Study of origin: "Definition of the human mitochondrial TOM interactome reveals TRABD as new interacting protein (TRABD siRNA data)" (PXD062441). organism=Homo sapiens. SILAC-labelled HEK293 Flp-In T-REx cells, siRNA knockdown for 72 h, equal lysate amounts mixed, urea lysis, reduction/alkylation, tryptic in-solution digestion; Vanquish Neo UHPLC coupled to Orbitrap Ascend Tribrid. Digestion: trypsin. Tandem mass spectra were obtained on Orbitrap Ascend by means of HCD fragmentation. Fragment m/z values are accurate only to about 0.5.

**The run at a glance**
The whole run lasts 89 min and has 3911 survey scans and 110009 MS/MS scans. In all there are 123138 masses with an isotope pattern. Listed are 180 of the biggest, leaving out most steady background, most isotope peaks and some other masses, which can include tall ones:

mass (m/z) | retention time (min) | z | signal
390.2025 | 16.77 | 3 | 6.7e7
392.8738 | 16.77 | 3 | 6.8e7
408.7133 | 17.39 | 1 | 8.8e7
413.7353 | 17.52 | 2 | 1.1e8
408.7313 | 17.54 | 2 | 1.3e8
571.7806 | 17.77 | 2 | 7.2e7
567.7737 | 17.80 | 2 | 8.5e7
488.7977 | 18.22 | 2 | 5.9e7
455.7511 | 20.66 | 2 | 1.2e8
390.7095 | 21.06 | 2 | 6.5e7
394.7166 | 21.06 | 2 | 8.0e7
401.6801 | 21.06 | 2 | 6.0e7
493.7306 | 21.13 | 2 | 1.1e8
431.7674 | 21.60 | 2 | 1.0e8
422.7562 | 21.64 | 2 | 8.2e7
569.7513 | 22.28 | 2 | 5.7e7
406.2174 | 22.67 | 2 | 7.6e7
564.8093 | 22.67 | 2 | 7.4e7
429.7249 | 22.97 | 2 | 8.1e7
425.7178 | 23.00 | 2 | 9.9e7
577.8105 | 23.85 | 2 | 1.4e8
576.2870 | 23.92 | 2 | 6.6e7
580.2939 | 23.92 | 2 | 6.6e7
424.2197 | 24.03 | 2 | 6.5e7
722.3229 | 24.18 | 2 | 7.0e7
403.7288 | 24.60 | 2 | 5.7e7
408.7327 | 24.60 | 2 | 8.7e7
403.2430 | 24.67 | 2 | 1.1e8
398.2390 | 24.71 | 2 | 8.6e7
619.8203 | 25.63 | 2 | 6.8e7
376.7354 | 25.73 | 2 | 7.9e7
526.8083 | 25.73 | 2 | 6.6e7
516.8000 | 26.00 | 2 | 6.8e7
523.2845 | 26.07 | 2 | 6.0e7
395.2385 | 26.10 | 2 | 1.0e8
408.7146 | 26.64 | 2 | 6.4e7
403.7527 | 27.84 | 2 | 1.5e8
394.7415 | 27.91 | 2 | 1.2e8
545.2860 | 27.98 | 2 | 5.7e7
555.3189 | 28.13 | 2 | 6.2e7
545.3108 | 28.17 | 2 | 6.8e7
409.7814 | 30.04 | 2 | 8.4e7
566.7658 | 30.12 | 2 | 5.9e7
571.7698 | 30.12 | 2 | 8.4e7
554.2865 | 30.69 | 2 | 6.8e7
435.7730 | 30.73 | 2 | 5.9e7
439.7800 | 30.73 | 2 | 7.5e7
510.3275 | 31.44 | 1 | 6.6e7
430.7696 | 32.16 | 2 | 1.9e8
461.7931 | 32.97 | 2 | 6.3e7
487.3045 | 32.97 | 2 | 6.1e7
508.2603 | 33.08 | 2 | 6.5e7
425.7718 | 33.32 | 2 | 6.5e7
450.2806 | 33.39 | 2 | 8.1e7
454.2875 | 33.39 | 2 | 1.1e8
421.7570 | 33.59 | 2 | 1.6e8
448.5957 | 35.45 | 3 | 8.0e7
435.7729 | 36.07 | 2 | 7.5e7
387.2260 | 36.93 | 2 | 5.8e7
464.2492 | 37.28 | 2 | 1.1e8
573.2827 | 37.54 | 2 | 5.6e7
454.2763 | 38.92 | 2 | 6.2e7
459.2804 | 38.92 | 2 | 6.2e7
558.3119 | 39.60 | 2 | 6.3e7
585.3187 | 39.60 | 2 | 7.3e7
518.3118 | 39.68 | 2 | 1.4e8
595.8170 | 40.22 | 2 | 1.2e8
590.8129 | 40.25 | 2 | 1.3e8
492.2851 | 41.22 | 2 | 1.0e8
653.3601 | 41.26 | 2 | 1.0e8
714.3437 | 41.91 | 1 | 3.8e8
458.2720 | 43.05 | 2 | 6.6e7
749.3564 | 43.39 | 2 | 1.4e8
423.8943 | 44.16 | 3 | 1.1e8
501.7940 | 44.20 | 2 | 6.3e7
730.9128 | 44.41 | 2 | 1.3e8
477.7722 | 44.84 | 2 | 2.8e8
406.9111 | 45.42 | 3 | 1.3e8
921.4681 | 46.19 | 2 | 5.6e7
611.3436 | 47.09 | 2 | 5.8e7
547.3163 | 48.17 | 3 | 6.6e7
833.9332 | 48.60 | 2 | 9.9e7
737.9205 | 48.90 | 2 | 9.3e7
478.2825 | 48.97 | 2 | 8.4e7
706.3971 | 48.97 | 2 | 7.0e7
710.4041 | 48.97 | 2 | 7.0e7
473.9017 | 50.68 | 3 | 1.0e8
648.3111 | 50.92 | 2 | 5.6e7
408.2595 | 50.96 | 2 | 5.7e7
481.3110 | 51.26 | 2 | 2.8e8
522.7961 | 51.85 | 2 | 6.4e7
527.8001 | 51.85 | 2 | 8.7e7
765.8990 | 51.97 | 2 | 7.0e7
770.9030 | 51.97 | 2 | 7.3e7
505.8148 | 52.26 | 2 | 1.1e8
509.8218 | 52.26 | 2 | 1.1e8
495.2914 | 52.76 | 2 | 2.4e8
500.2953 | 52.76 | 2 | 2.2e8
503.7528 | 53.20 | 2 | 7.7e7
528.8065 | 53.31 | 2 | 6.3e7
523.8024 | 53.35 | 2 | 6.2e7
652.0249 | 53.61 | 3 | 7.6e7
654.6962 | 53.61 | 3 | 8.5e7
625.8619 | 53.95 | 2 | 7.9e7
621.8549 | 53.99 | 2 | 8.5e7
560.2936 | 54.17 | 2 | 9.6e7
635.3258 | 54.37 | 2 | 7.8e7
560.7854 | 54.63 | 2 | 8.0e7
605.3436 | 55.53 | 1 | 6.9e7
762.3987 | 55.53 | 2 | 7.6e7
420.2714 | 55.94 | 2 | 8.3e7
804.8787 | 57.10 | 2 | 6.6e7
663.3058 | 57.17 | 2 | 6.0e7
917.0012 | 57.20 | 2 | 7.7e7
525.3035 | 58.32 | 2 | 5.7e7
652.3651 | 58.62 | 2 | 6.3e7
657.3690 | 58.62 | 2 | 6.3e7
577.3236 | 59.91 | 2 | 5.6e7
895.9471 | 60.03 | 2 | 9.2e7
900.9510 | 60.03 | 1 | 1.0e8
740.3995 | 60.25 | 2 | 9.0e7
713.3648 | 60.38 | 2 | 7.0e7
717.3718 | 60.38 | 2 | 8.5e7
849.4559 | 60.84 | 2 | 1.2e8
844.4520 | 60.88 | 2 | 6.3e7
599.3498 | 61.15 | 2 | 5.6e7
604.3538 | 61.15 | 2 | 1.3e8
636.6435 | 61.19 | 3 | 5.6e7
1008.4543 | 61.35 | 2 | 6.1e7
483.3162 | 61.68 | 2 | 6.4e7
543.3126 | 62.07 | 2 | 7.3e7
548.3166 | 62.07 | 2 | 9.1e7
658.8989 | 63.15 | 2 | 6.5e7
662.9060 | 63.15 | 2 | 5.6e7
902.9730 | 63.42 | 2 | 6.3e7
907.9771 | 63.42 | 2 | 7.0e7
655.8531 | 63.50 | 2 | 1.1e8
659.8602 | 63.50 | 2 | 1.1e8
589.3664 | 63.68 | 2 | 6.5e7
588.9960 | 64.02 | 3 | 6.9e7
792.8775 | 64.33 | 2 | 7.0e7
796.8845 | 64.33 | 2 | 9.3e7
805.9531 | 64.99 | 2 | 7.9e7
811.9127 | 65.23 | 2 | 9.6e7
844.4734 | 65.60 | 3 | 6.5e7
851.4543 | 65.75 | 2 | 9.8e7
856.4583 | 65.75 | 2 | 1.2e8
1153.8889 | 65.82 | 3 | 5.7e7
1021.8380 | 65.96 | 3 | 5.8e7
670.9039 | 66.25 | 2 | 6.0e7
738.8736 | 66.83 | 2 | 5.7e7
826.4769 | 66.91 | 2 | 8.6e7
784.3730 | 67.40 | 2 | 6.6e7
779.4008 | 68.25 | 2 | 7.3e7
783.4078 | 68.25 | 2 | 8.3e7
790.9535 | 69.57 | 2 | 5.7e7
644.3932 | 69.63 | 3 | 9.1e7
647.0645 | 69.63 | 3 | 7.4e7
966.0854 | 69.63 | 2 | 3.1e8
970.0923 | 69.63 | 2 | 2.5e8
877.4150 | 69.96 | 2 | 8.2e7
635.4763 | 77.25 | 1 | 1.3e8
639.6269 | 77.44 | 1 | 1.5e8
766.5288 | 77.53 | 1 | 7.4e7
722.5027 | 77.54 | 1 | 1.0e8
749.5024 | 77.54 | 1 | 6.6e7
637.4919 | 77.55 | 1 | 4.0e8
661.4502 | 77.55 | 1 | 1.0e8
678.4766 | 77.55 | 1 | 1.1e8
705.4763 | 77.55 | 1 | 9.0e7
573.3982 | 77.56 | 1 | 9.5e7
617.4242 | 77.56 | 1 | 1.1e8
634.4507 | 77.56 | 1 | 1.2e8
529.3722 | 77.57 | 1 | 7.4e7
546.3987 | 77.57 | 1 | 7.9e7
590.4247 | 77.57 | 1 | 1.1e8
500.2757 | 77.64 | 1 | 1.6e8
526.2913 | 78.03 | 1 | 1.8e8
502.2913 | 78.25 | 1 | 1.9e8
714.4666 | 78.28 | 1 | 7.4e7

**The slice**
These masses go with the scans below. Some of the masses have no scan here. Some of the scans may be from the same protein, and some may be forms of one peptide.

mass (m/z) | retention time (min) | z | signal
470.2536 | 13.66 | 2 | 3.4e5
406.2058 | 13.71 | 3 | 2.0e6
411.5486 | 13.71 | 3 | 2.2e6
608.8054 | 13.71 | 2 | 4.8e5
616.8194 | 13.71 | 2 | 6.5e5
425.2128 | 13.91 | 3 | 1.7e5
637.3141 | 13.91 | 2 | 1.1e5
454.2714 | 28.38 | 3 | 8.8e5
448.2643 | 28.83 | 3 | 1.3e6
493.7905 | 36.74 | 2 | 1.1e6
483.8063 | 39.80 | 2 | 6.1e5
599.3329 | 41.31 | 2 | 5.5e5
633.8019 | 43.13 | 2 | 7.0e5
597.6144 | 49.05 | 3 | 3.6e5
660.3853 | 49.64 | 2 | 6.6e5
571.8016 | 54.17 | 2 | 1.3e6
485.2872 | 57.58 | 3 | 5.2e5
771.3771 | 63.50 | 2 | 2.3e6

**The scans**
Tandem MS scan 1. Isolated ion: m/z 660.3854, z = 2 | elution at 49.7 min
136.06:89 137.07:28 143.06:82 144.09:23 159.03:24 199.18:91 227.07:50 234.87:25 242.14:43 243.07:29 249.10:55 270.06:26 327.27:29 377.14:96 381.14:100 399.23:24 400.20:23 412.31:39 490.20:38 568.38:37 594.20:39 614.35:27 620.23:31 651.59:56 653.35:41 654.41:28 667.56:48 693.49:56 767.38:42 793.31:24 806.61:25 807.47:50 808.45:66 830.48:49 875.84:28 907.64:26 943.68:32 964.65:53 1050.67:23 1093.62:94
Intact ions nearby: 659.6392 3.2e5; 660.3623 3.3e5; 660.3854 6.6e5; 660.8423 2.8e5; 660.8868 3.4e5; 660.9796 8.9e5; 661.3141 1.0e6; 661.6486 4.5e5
Labelled peaks: a2 (199.18); b2 (227.07); y3 (381.14); y5 (594.20); parent-H2O++ (651.59); y6 (693.49); y7 (806.61); y8 (907.64); y9 (964.65); y10 (1093.62)
Proposed sequence: LLEGTIVNVPEK[+8.0142]
Estimated confidence: 99%
Lower-ranked matches: -

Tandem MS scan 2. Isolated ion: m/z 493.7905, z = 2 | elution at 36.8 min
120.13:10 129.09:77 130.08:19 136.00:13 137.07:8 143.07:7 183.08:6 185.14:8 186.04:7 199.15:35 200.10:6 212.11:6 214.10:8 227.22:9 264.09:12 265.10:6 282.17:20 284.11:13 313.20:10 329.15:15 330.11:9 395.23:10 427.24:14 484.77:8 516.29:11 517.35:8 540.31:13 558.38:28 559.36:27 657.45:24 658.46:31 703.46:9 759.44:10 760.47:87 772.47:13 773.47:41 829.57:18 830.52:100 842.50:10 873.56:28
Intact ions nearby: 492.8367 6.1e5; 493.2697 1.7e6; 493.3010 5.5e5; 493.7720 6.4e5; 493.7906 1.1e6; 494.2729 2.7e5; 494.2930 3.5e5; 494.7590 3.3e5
Labelled peaks: immonium Y (136.00); a2 (199.15); y2 (212.11); y4++ (214.10); b2 (227.22); b3 (284.11); y3 (313.20); y4 (427.24); parent-H2O++ (484.77); y5 (540.31); b6-NH3 (657.45); y6 (703.46); y7 (760.47); y8 (873.56)
Proposed sequence: ILGYINTGK[+8.0142]
Estimated confidence: 99%
Lower-ranked matches: -

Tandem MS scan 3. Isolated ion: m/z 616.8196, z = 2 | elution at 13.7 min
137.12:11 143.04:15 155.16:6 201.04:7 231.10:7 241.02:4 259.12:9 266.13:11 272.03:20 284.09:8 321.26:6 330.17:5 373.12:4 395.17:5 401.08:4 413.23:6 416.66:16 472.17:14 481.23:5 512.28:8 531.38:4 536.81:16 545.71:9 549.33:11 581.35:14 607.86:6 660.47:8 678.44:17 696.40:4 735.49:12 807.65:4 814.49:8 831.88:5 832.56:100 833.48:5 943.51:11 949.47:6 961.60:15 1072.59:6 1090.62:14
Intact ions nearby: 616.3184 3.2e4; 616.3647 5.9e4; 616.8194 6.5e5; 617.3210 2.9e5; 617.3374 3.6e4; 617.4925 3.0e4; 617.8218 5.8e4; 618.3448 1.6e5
Labelled peaks: y1-H2O (137.12); b2 (143.04); y1 (155.16); y2-H2O (266.13); b3 (272.03); y2 (284.09); a4 (373.12); y3-H2O (395.17); b4 (401.08); y3 (413.23); y7++ (416.66); y4 (512.28); y9-H2O++ (536.81); y9++ (545.71); y10++ (581.35); parent-H2O++ (607.86); y6 (735.49); y7-H2O (814.49); y7 (832.56); y7 iso1 (833.48); y8-H2O (943.51); b9 (949.47); y8 (961.60); y9-H2O (1072.59); y9 (1090.62)
Proposed sequence: AAEEPSK[+8.0142]VEEK[+8.0142]
Estimated confidence: 99%
Lower-ranked matches: -

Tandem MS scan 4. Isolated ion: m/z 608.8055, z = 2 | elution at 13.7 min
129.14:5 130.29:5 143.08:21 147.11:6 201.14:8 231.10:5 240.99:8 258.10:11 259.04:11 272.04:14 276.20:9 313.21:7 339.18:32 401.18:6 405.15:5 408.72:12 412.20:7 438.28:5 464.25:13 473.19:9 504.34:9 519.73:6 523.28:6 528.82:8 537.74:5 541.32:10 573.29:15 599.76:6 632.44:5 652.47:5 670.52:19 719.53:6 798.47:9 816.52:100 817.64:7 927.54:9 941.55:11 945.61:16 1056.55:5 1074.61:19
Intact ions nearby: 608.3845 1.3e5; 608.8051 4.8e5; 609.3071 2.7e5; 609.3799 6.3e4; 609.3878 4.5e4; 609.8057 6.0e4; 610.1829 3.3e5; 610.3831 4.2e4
Relative to scan 3, the neutral mass is about 16.03 Da lighter. Shared peaks include scan 3's b2, b3 and b4. Moved by the same mass, divided by the ion's charge: scan 3's y6 to 719.53, y7 to 816.52, y7++ to 408.72, y8 to 945.61, y9 to 1074.61.
Labelled peaks: y1-H2O (129.14); y1-NH3 (130.29); b2 (143.08); y1 (147.11); b3 (272.04); y2 (276.20); b4 (401.18); y3 (405.15); y7++ (408.72); y8++ (473.19); y4 (504.34); y9-H2O++ (528.82); y9++ (537.74); y10++ (573.29); y5 (632.44); y6 (719.53); y7-H2O (798.47); y7 (816.52); y7 iso1 (817.64); y8-H2O (927.54); b9 (941.55); y8 (945.61); y9-H2O (1056.55); y9 (1074.61)
Proposed sequence: AAEEPSKVEEK
Estimated confidence: 99%
Lower-ranked matches: -

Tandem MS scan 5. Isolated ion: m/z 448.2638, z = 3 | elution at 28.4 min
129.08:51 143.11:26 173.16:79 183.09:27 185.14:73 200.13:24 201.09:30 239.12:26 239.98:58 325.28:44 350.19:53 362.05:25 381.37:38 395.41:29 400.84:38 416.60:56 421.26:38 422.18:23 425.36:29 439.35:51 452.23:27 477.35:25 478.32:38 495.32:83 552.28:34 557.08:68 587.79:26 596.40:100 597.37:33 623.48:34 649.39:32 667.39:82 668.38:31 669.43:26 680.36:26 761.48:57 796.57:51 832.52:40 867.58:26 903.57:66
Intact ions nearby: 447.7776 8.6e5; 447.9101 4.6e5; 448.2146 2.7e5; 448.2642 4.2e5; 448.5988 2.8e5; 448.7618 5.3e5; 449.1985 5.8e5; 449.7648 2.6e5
Labelled peaks: a2 (185.14); y7++ (381.37); y8++ or y3 (416.60); y9++ (452.23); y7 (761.48); y8 (832.52); y9 (903.57)
Proposed sequence: VIQVAAGSSNLKR
Estimated confidence: 90%
Lower-ranked matches: -

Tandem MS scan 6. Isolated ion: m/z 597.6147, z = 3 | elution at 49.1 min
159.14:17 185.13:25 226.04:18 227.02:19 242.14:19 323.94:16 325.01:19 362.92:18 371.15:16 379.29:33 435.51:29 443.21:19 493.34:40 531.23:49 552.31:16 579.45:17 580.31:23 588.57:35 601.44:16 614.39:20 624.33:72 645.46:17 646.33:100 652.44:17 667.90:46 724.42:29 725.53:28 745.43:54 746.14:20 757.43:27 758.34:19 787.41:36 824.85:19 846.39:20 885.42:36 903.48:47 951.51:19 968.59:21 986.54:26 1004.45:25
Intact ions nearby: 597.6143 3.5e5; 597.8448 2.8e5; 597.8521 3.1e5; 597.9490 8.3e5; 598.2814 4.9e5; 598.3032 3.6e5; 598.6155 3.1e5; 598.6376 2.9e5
Labelled peaks: immonium W (159.14); y1 (185.13); y4++ (323.94); y2 (371.15); y7-H2O++ (443.21); b5 (493.34); y3 (531.23); b6 (624.33); y4 (646.33); y5 (745.43); b7 (787.41); y6 (846.39); y7 (903.48); y8 (1004.45)
Proposed sequence: K[+8.0142]GADIMYTGTVDC[+57.0215]WR[+10.0083]
Estimated confidence: 99%
Lower-ranked matches: -

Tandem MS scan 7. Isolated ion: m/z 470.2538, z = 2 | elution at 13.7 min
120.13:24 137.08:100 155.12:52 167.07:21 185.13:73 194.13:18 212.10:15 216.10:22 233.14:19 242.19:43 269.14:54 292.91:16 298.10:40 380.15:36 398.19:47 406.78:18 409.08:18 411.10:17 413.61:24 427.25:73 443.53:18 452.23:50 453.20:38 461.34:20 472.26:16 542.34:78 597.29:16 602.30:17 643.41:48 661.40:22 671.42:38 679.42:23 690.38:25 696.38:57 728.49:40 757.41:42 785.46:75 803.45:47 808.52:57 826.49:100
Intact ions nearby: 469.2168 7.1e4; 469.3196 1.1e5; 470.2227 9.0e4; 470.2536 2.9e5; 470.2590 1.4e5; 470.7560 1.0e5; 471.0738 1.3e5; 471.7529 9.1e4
Labelled peaks: immonium F (120.13); y1-H2O (137.08); y1 (155.12); y2-H2O (194.13); y2 (212.10); a2 (233.14); y3 (269.14); y4 (398.19); b3 (427.25); parent-H2O++ (461.34); b4 (542.34); y6-H2O (661.40); b5 (671.42); y6 (679.42); b6 (728.49); b7 (785.46); y7 (826.49)
Proposed sequence: IFR[+10.0083]DEGGK[+8.0142]
Estimated confidence: 99%
Lower-ranked matches: -

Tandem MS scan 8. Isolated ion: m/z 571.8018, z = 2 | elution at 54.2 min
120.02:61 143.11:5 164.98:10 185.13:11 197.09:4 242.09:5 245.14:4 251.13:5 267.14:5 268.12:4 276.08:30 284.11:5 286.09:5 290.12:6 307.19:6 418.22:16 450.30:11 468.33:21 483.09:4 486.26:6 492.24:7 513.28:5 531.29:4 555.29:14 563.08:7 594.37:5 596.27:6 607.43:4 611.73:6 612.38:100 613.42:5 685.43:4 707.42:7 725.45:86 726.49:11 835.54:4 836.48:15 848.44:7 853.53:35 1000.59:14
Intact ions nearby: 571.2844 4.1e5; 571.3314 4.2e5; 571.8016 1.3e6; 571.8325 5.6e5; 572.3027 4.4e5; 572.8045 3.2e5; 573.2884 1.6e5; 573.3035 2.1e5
Labelled peaks: immonium F (120.02); b2 (143.11); y1 (185.13); b3 (290.12); b4 (418.22); y3-H2O (450.30); y3 (468.33); b5-H2O (513.28); b5 (531.29); y4 (555.29); parent-H2O++ (563.08); y5-H2O (594.37); y5 (612.38); y5 iso1 (613.42); y6-H2O (707.42); y6 (725.45); y6 iso1 (726.49); y7-H2O (835.54); y7-NH3 (836.48); y7 (853.53); y8 (1000.59)
Proposed sequence: AAFQLGSPWR[+10.0083]
Estimated confidence: 99%
Lower-ranked matches: -

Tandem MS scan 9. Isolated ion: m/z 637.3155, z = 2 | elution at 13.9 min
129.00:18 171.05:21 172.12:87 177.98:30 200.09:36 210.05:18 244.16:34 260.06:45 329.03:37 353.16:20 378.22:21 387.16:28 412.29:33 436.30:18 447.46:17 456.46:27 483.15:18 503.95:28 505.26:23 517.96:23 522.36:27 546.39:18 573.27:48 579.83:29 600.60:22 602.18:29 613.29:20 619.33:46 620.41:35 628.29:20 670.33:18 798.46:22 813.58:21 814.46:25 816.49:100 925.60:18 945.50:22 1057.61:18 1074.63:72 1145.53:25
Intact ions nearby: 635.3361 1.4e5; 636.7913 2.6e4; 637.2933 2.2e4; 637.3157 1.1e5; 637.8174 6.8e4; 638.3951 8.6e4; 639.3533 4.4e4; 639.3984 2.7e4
Against scan 4, this peptide measures about 57.02 Da heavier. Recurring here: scan 4's y7, y8, y9 and y10++. Moved by the same mass: scan 4's b2 to 200.09, b3 to 329.03.
Labelled peaks: b1 (129.00); a2 (172.12); b2 (200.09); b3 (329.03); y3-H2O (387.16); y10++ (573.27); parent-H2O++ (628.29); y7-H2O (798.46); y7 (816.49); y8 (945.50); y9 (1074.63); y10 (1145.53)
Proposed sequence: [+57.0215]-AAEEPSKVEEK
Estimated confidence: 85%
Lower-ranked matches: -

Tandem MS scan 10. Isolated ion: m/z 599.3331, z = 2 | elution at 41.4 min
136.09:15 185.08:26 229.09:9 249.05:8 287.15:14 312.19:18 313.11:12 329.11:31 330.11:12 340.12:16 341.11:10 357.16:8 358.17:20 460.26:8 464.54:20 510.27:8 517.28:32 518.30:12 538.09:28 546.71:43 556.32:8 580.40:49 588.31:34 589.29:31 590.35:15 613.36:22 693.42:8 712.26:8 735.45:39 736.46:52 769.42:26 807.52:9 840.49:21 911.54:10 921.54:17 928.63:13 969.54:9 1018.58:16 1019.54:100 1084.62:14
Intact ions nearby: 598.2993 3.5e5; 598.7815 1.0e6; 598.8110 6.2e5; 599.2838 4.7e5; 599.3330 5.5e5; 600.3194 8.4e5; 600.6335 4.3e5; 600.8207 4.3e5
Labelled peaks: immonium Y (136.09); y1 (185.08); a2 (249.05); y5 (580.40); y6 (693.42); b7-NH3 (769.42); y7 (807.52); y8 (921.54); y9 (1084.62)
Proposed sequence: IYNNIPANLR[+10.0083]
Estimated confidence: 99%
Lower-ranked matches: -

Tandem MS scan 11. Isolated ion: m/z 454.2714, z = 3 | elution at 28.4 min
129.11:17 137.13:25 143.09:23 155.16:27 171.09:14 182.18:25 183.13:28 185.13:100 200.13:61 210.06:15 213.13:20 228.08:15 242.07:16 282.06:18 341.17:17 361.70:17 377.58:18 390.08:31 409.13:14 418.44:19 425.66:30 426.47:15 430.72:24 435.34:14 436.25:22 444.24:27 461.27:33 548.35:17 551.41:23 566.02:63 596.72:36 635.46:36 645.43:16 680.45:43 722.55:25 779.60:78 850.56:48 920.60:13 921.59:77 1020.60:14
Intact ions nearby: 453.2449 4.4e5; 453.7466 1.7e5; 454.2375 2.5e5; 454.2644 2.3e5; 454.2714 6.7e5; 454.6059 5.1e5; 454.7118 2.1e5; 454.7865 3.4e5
Relative to scan 5, this peptide measures about 18.02 Da heavier. Moved by the same mass, divided by the ion's charge: scan 5's y7 to 779.60, y7++ to 390.08, y8 to 850.56, y9 to 921.59, y9++ to 461.27.
Labelled peaks: y1 (185.13); b2 (213.13); b3 or y10+++ (341.17); y6++ (361.70); y7++ (390.08); y8++ (425.66); y9++ (461.27); y4 (548.35); y11-H2O++ (566.02); y5 (635.46); y6 (722.55); y7 (779.60); y8 (850.56); y9 (921.59); y10 (1020.60)
Proposed sequence: VIQVAAGSSNLK[+8.0142]R[+10.0083]
Estimated confidence: 99%
Lower-ranked matches: -

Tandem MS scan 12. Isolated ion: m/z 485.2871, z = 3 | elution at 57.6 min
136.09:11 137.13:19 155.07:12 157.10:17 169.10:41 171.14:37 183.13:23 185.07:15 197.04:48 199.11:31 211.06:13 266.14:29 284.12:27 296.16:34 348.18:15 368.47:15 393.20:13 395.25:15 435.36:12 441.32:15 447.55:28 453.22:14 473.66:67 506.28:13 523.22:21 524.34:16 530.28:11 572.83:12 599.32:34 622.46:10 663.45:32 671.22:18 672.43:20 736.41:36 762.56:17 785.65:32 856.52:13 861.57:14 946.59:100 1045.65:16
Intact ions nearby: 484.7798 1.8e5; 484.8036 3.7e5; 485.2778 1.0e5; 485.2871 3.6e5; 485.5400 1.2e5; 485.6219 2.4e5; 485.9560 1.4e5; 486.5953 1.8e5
Labelled peaks: y1-H2O (137.13); y1 (155.07); a2 (183.13); b2 (211.06); y2-H2O (266.14); y2 (284.12); y8++ (473.66); y9++ (523.22); y10++ (572.83); y5 (599.32); y11++ (622.46); y12++ (671.22); y6 (736.41); y8 (946.59); y9 (1045.65)
Proposed sequence: LPVVVPLHSLDEK[+8.0142]
Estimated confidence: 99%
Lower-ranked matches: -

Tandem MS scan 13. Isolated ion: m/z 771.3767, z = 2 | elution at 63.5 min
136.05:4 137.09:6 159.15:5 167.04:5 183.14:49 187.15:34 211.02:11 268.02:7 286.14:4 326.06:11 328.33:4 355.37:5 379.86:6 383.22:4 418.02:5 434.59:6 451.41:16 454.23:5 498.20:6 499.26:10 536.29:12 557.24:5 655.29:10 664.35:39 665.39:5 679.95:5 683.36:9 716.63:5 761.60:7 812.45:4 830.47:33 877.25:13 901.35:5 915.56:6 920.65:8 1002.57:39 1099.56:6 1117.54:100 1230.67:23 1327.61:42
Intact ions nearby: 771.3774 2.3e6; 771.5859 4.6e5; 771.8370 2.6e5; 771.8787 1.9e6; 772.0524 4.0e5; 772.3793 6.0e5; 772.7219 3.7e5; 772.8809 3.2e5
Labelled peaks: immonium Y (136.05); a2 (187.15); y2 (286.14); y4 (536.29); y11-H2O++ (655.29); y11++ (664.35); y5 (683.36); y6-H2O (812.45); y6 (830.47); y8 (1002.57); y9-H2O (1099.56); y9 (1117.54); y10 (1230.67); y11 (1327.61)
Proposed sequence: TIPIDGDFFSYTR[+10.0083]
Estimated confidence: 99%
Lower-ranked matches: -

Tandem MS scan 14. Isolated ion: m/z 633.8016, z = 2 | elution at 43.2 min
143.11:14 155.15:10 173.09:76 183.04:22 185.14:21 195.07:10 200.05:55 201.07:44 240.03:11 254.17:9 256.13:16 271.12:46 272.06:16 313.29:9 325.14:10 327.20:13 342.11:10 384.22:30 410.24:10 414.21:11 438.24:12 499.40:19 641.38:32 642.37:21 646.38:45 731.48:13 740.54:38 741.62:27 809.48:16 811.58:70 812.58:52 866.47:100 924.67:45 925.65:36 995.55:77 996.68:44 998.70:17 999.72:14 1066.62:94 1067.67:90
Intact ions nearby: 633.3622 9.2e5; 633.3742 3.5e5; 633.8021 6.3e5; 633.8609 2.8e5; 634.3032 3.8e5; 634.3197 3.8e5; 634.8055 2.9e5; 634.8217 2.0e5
Labelled peaks: a2 (173.09); b2-H2O (183.04); y1 (185.14); b3-H2O (254.17); y3 (313.29); y4 (384.22); y5 (499.40); y6 (646.38); y7 (809.48); y8 (866.47); y9 (995.55); y9 iso1 (996.68); y10 (1066.62)
Proposed sequence: SLAEGYFDAAGR[+10.0083]
Estimated confidence: 99%
Lower-ranked matches: -

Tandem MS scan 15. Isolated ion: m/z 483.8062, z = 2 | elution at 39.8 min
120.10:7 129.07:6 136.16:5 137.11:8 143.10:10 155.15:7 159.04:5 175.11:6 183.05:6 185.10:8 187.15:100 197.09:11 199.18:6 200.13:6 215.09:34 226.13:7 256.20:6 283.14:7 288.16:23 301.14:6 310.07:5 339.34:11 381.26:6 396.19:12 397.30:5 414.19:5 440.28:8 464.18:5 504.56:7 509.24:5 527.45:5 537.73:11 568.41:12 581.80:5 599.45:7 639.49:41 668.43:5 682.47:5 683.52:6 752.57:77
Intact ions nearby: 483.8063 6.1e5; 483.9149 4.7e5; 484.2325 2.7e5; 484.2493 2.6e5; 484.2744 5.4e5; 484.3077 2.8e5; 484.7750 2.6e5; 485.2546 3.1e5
Labelled peaks: y1-H2O (137.11); y1 (155.15); a2 (187.15); b2-H2O (197.09); b2 (215.09); y2 (226.13); y3 (339.34); b4-H2O (381.26); y4 (440.28); b5-H2O (509.24); b5 (527.45); y5 (568.41); y6 (639.49); y7 (752.57)
Proposed sequence: TLLAQTLAK[+8.0142]
Estimated confidence: 99%
Lower-ranked matches: -

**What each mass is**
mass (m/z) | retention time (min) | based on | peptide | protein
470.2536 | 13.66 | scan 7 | IFR[+10.0083]DEGGK[+8.0142] | SLC25A6
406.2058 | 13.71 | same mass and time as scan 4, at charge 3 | AAEEPSKVEEK | MARCKS
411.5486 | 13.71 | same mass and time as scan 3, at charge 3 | AAEEPSK[+8.0142]VEEK[+8.0142] | MARCKS
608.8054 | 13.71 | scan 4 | AAEEPSKVEEK | MARCKS
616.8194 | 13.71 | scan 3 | AAEEPSK[+8.0142]VEEK[+8.0142] | MARCKS
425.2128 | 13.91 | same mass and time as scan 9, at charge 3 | [+57.0215]-AAEEPSKVEEK | MARCKS
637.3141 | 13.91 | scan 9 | [+57.0215]-AAEEPSKVEEK | MARCKS
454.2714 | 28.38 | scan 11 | VIQVAAGSSNLK[+8.0142]R[+10.0083] | ALDH2
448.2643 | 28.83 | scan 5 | VIQVAAGSSNLKR | ALDH2
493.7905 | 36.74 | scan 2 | ILGYINTGK[+8.0142] | ALDH2
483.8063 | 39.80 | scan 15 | TLLAQTLAK[+8.0142] | CLPX
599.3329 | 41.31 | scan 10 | IYNNIPANLR[+10.0083] | CLPX
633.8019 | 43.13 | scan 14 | SLAEGYFDAAGR[+10.0083] | LANCL1
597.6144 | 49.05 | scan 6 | K[+8.0142]GADIMYTGTVDC[+57.0215]WR[+10.0083] | SLC25A6 (or a close relative)
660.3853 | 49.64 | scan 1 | LLEGTIVNVPEK[+8.0142] | CLPX
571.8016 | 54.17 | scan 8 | AAFQLGSPWR[+10.0083] | ALDH2
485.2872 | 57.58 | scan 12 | LPVVVPLHSLDEK[+8.0142] | CLPX
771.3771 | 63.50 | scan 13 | TIPIDGDFFSYTR[+10.0083] | ALDH2

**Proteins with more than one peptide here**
- Scans 1, 10, 12 and 15: 4 peptides of ATP-dependent clpX-like chaperone, mitochondrial (CLPX, O76031). These scans cover residues 201-210, 300-308, 387-398 and 500-512 of its 633 residues.
- Scans 2, 5, 8, 11 and 13: 4 peptides of Aldehyde dehydrogenase, mitochondrial (ALDH2, P05091). These scans cover residues 85-94, 160-172, 269-281 and 370-378 of its 517 residues.
- Scans 6 and 7: 2 peptides of ADP/ATP translocase 3 (SLC25A6, P12236). These scans cover residues 245-259 and 261-268 of its 298 residues. 1 of the peptides could also come from a close relative.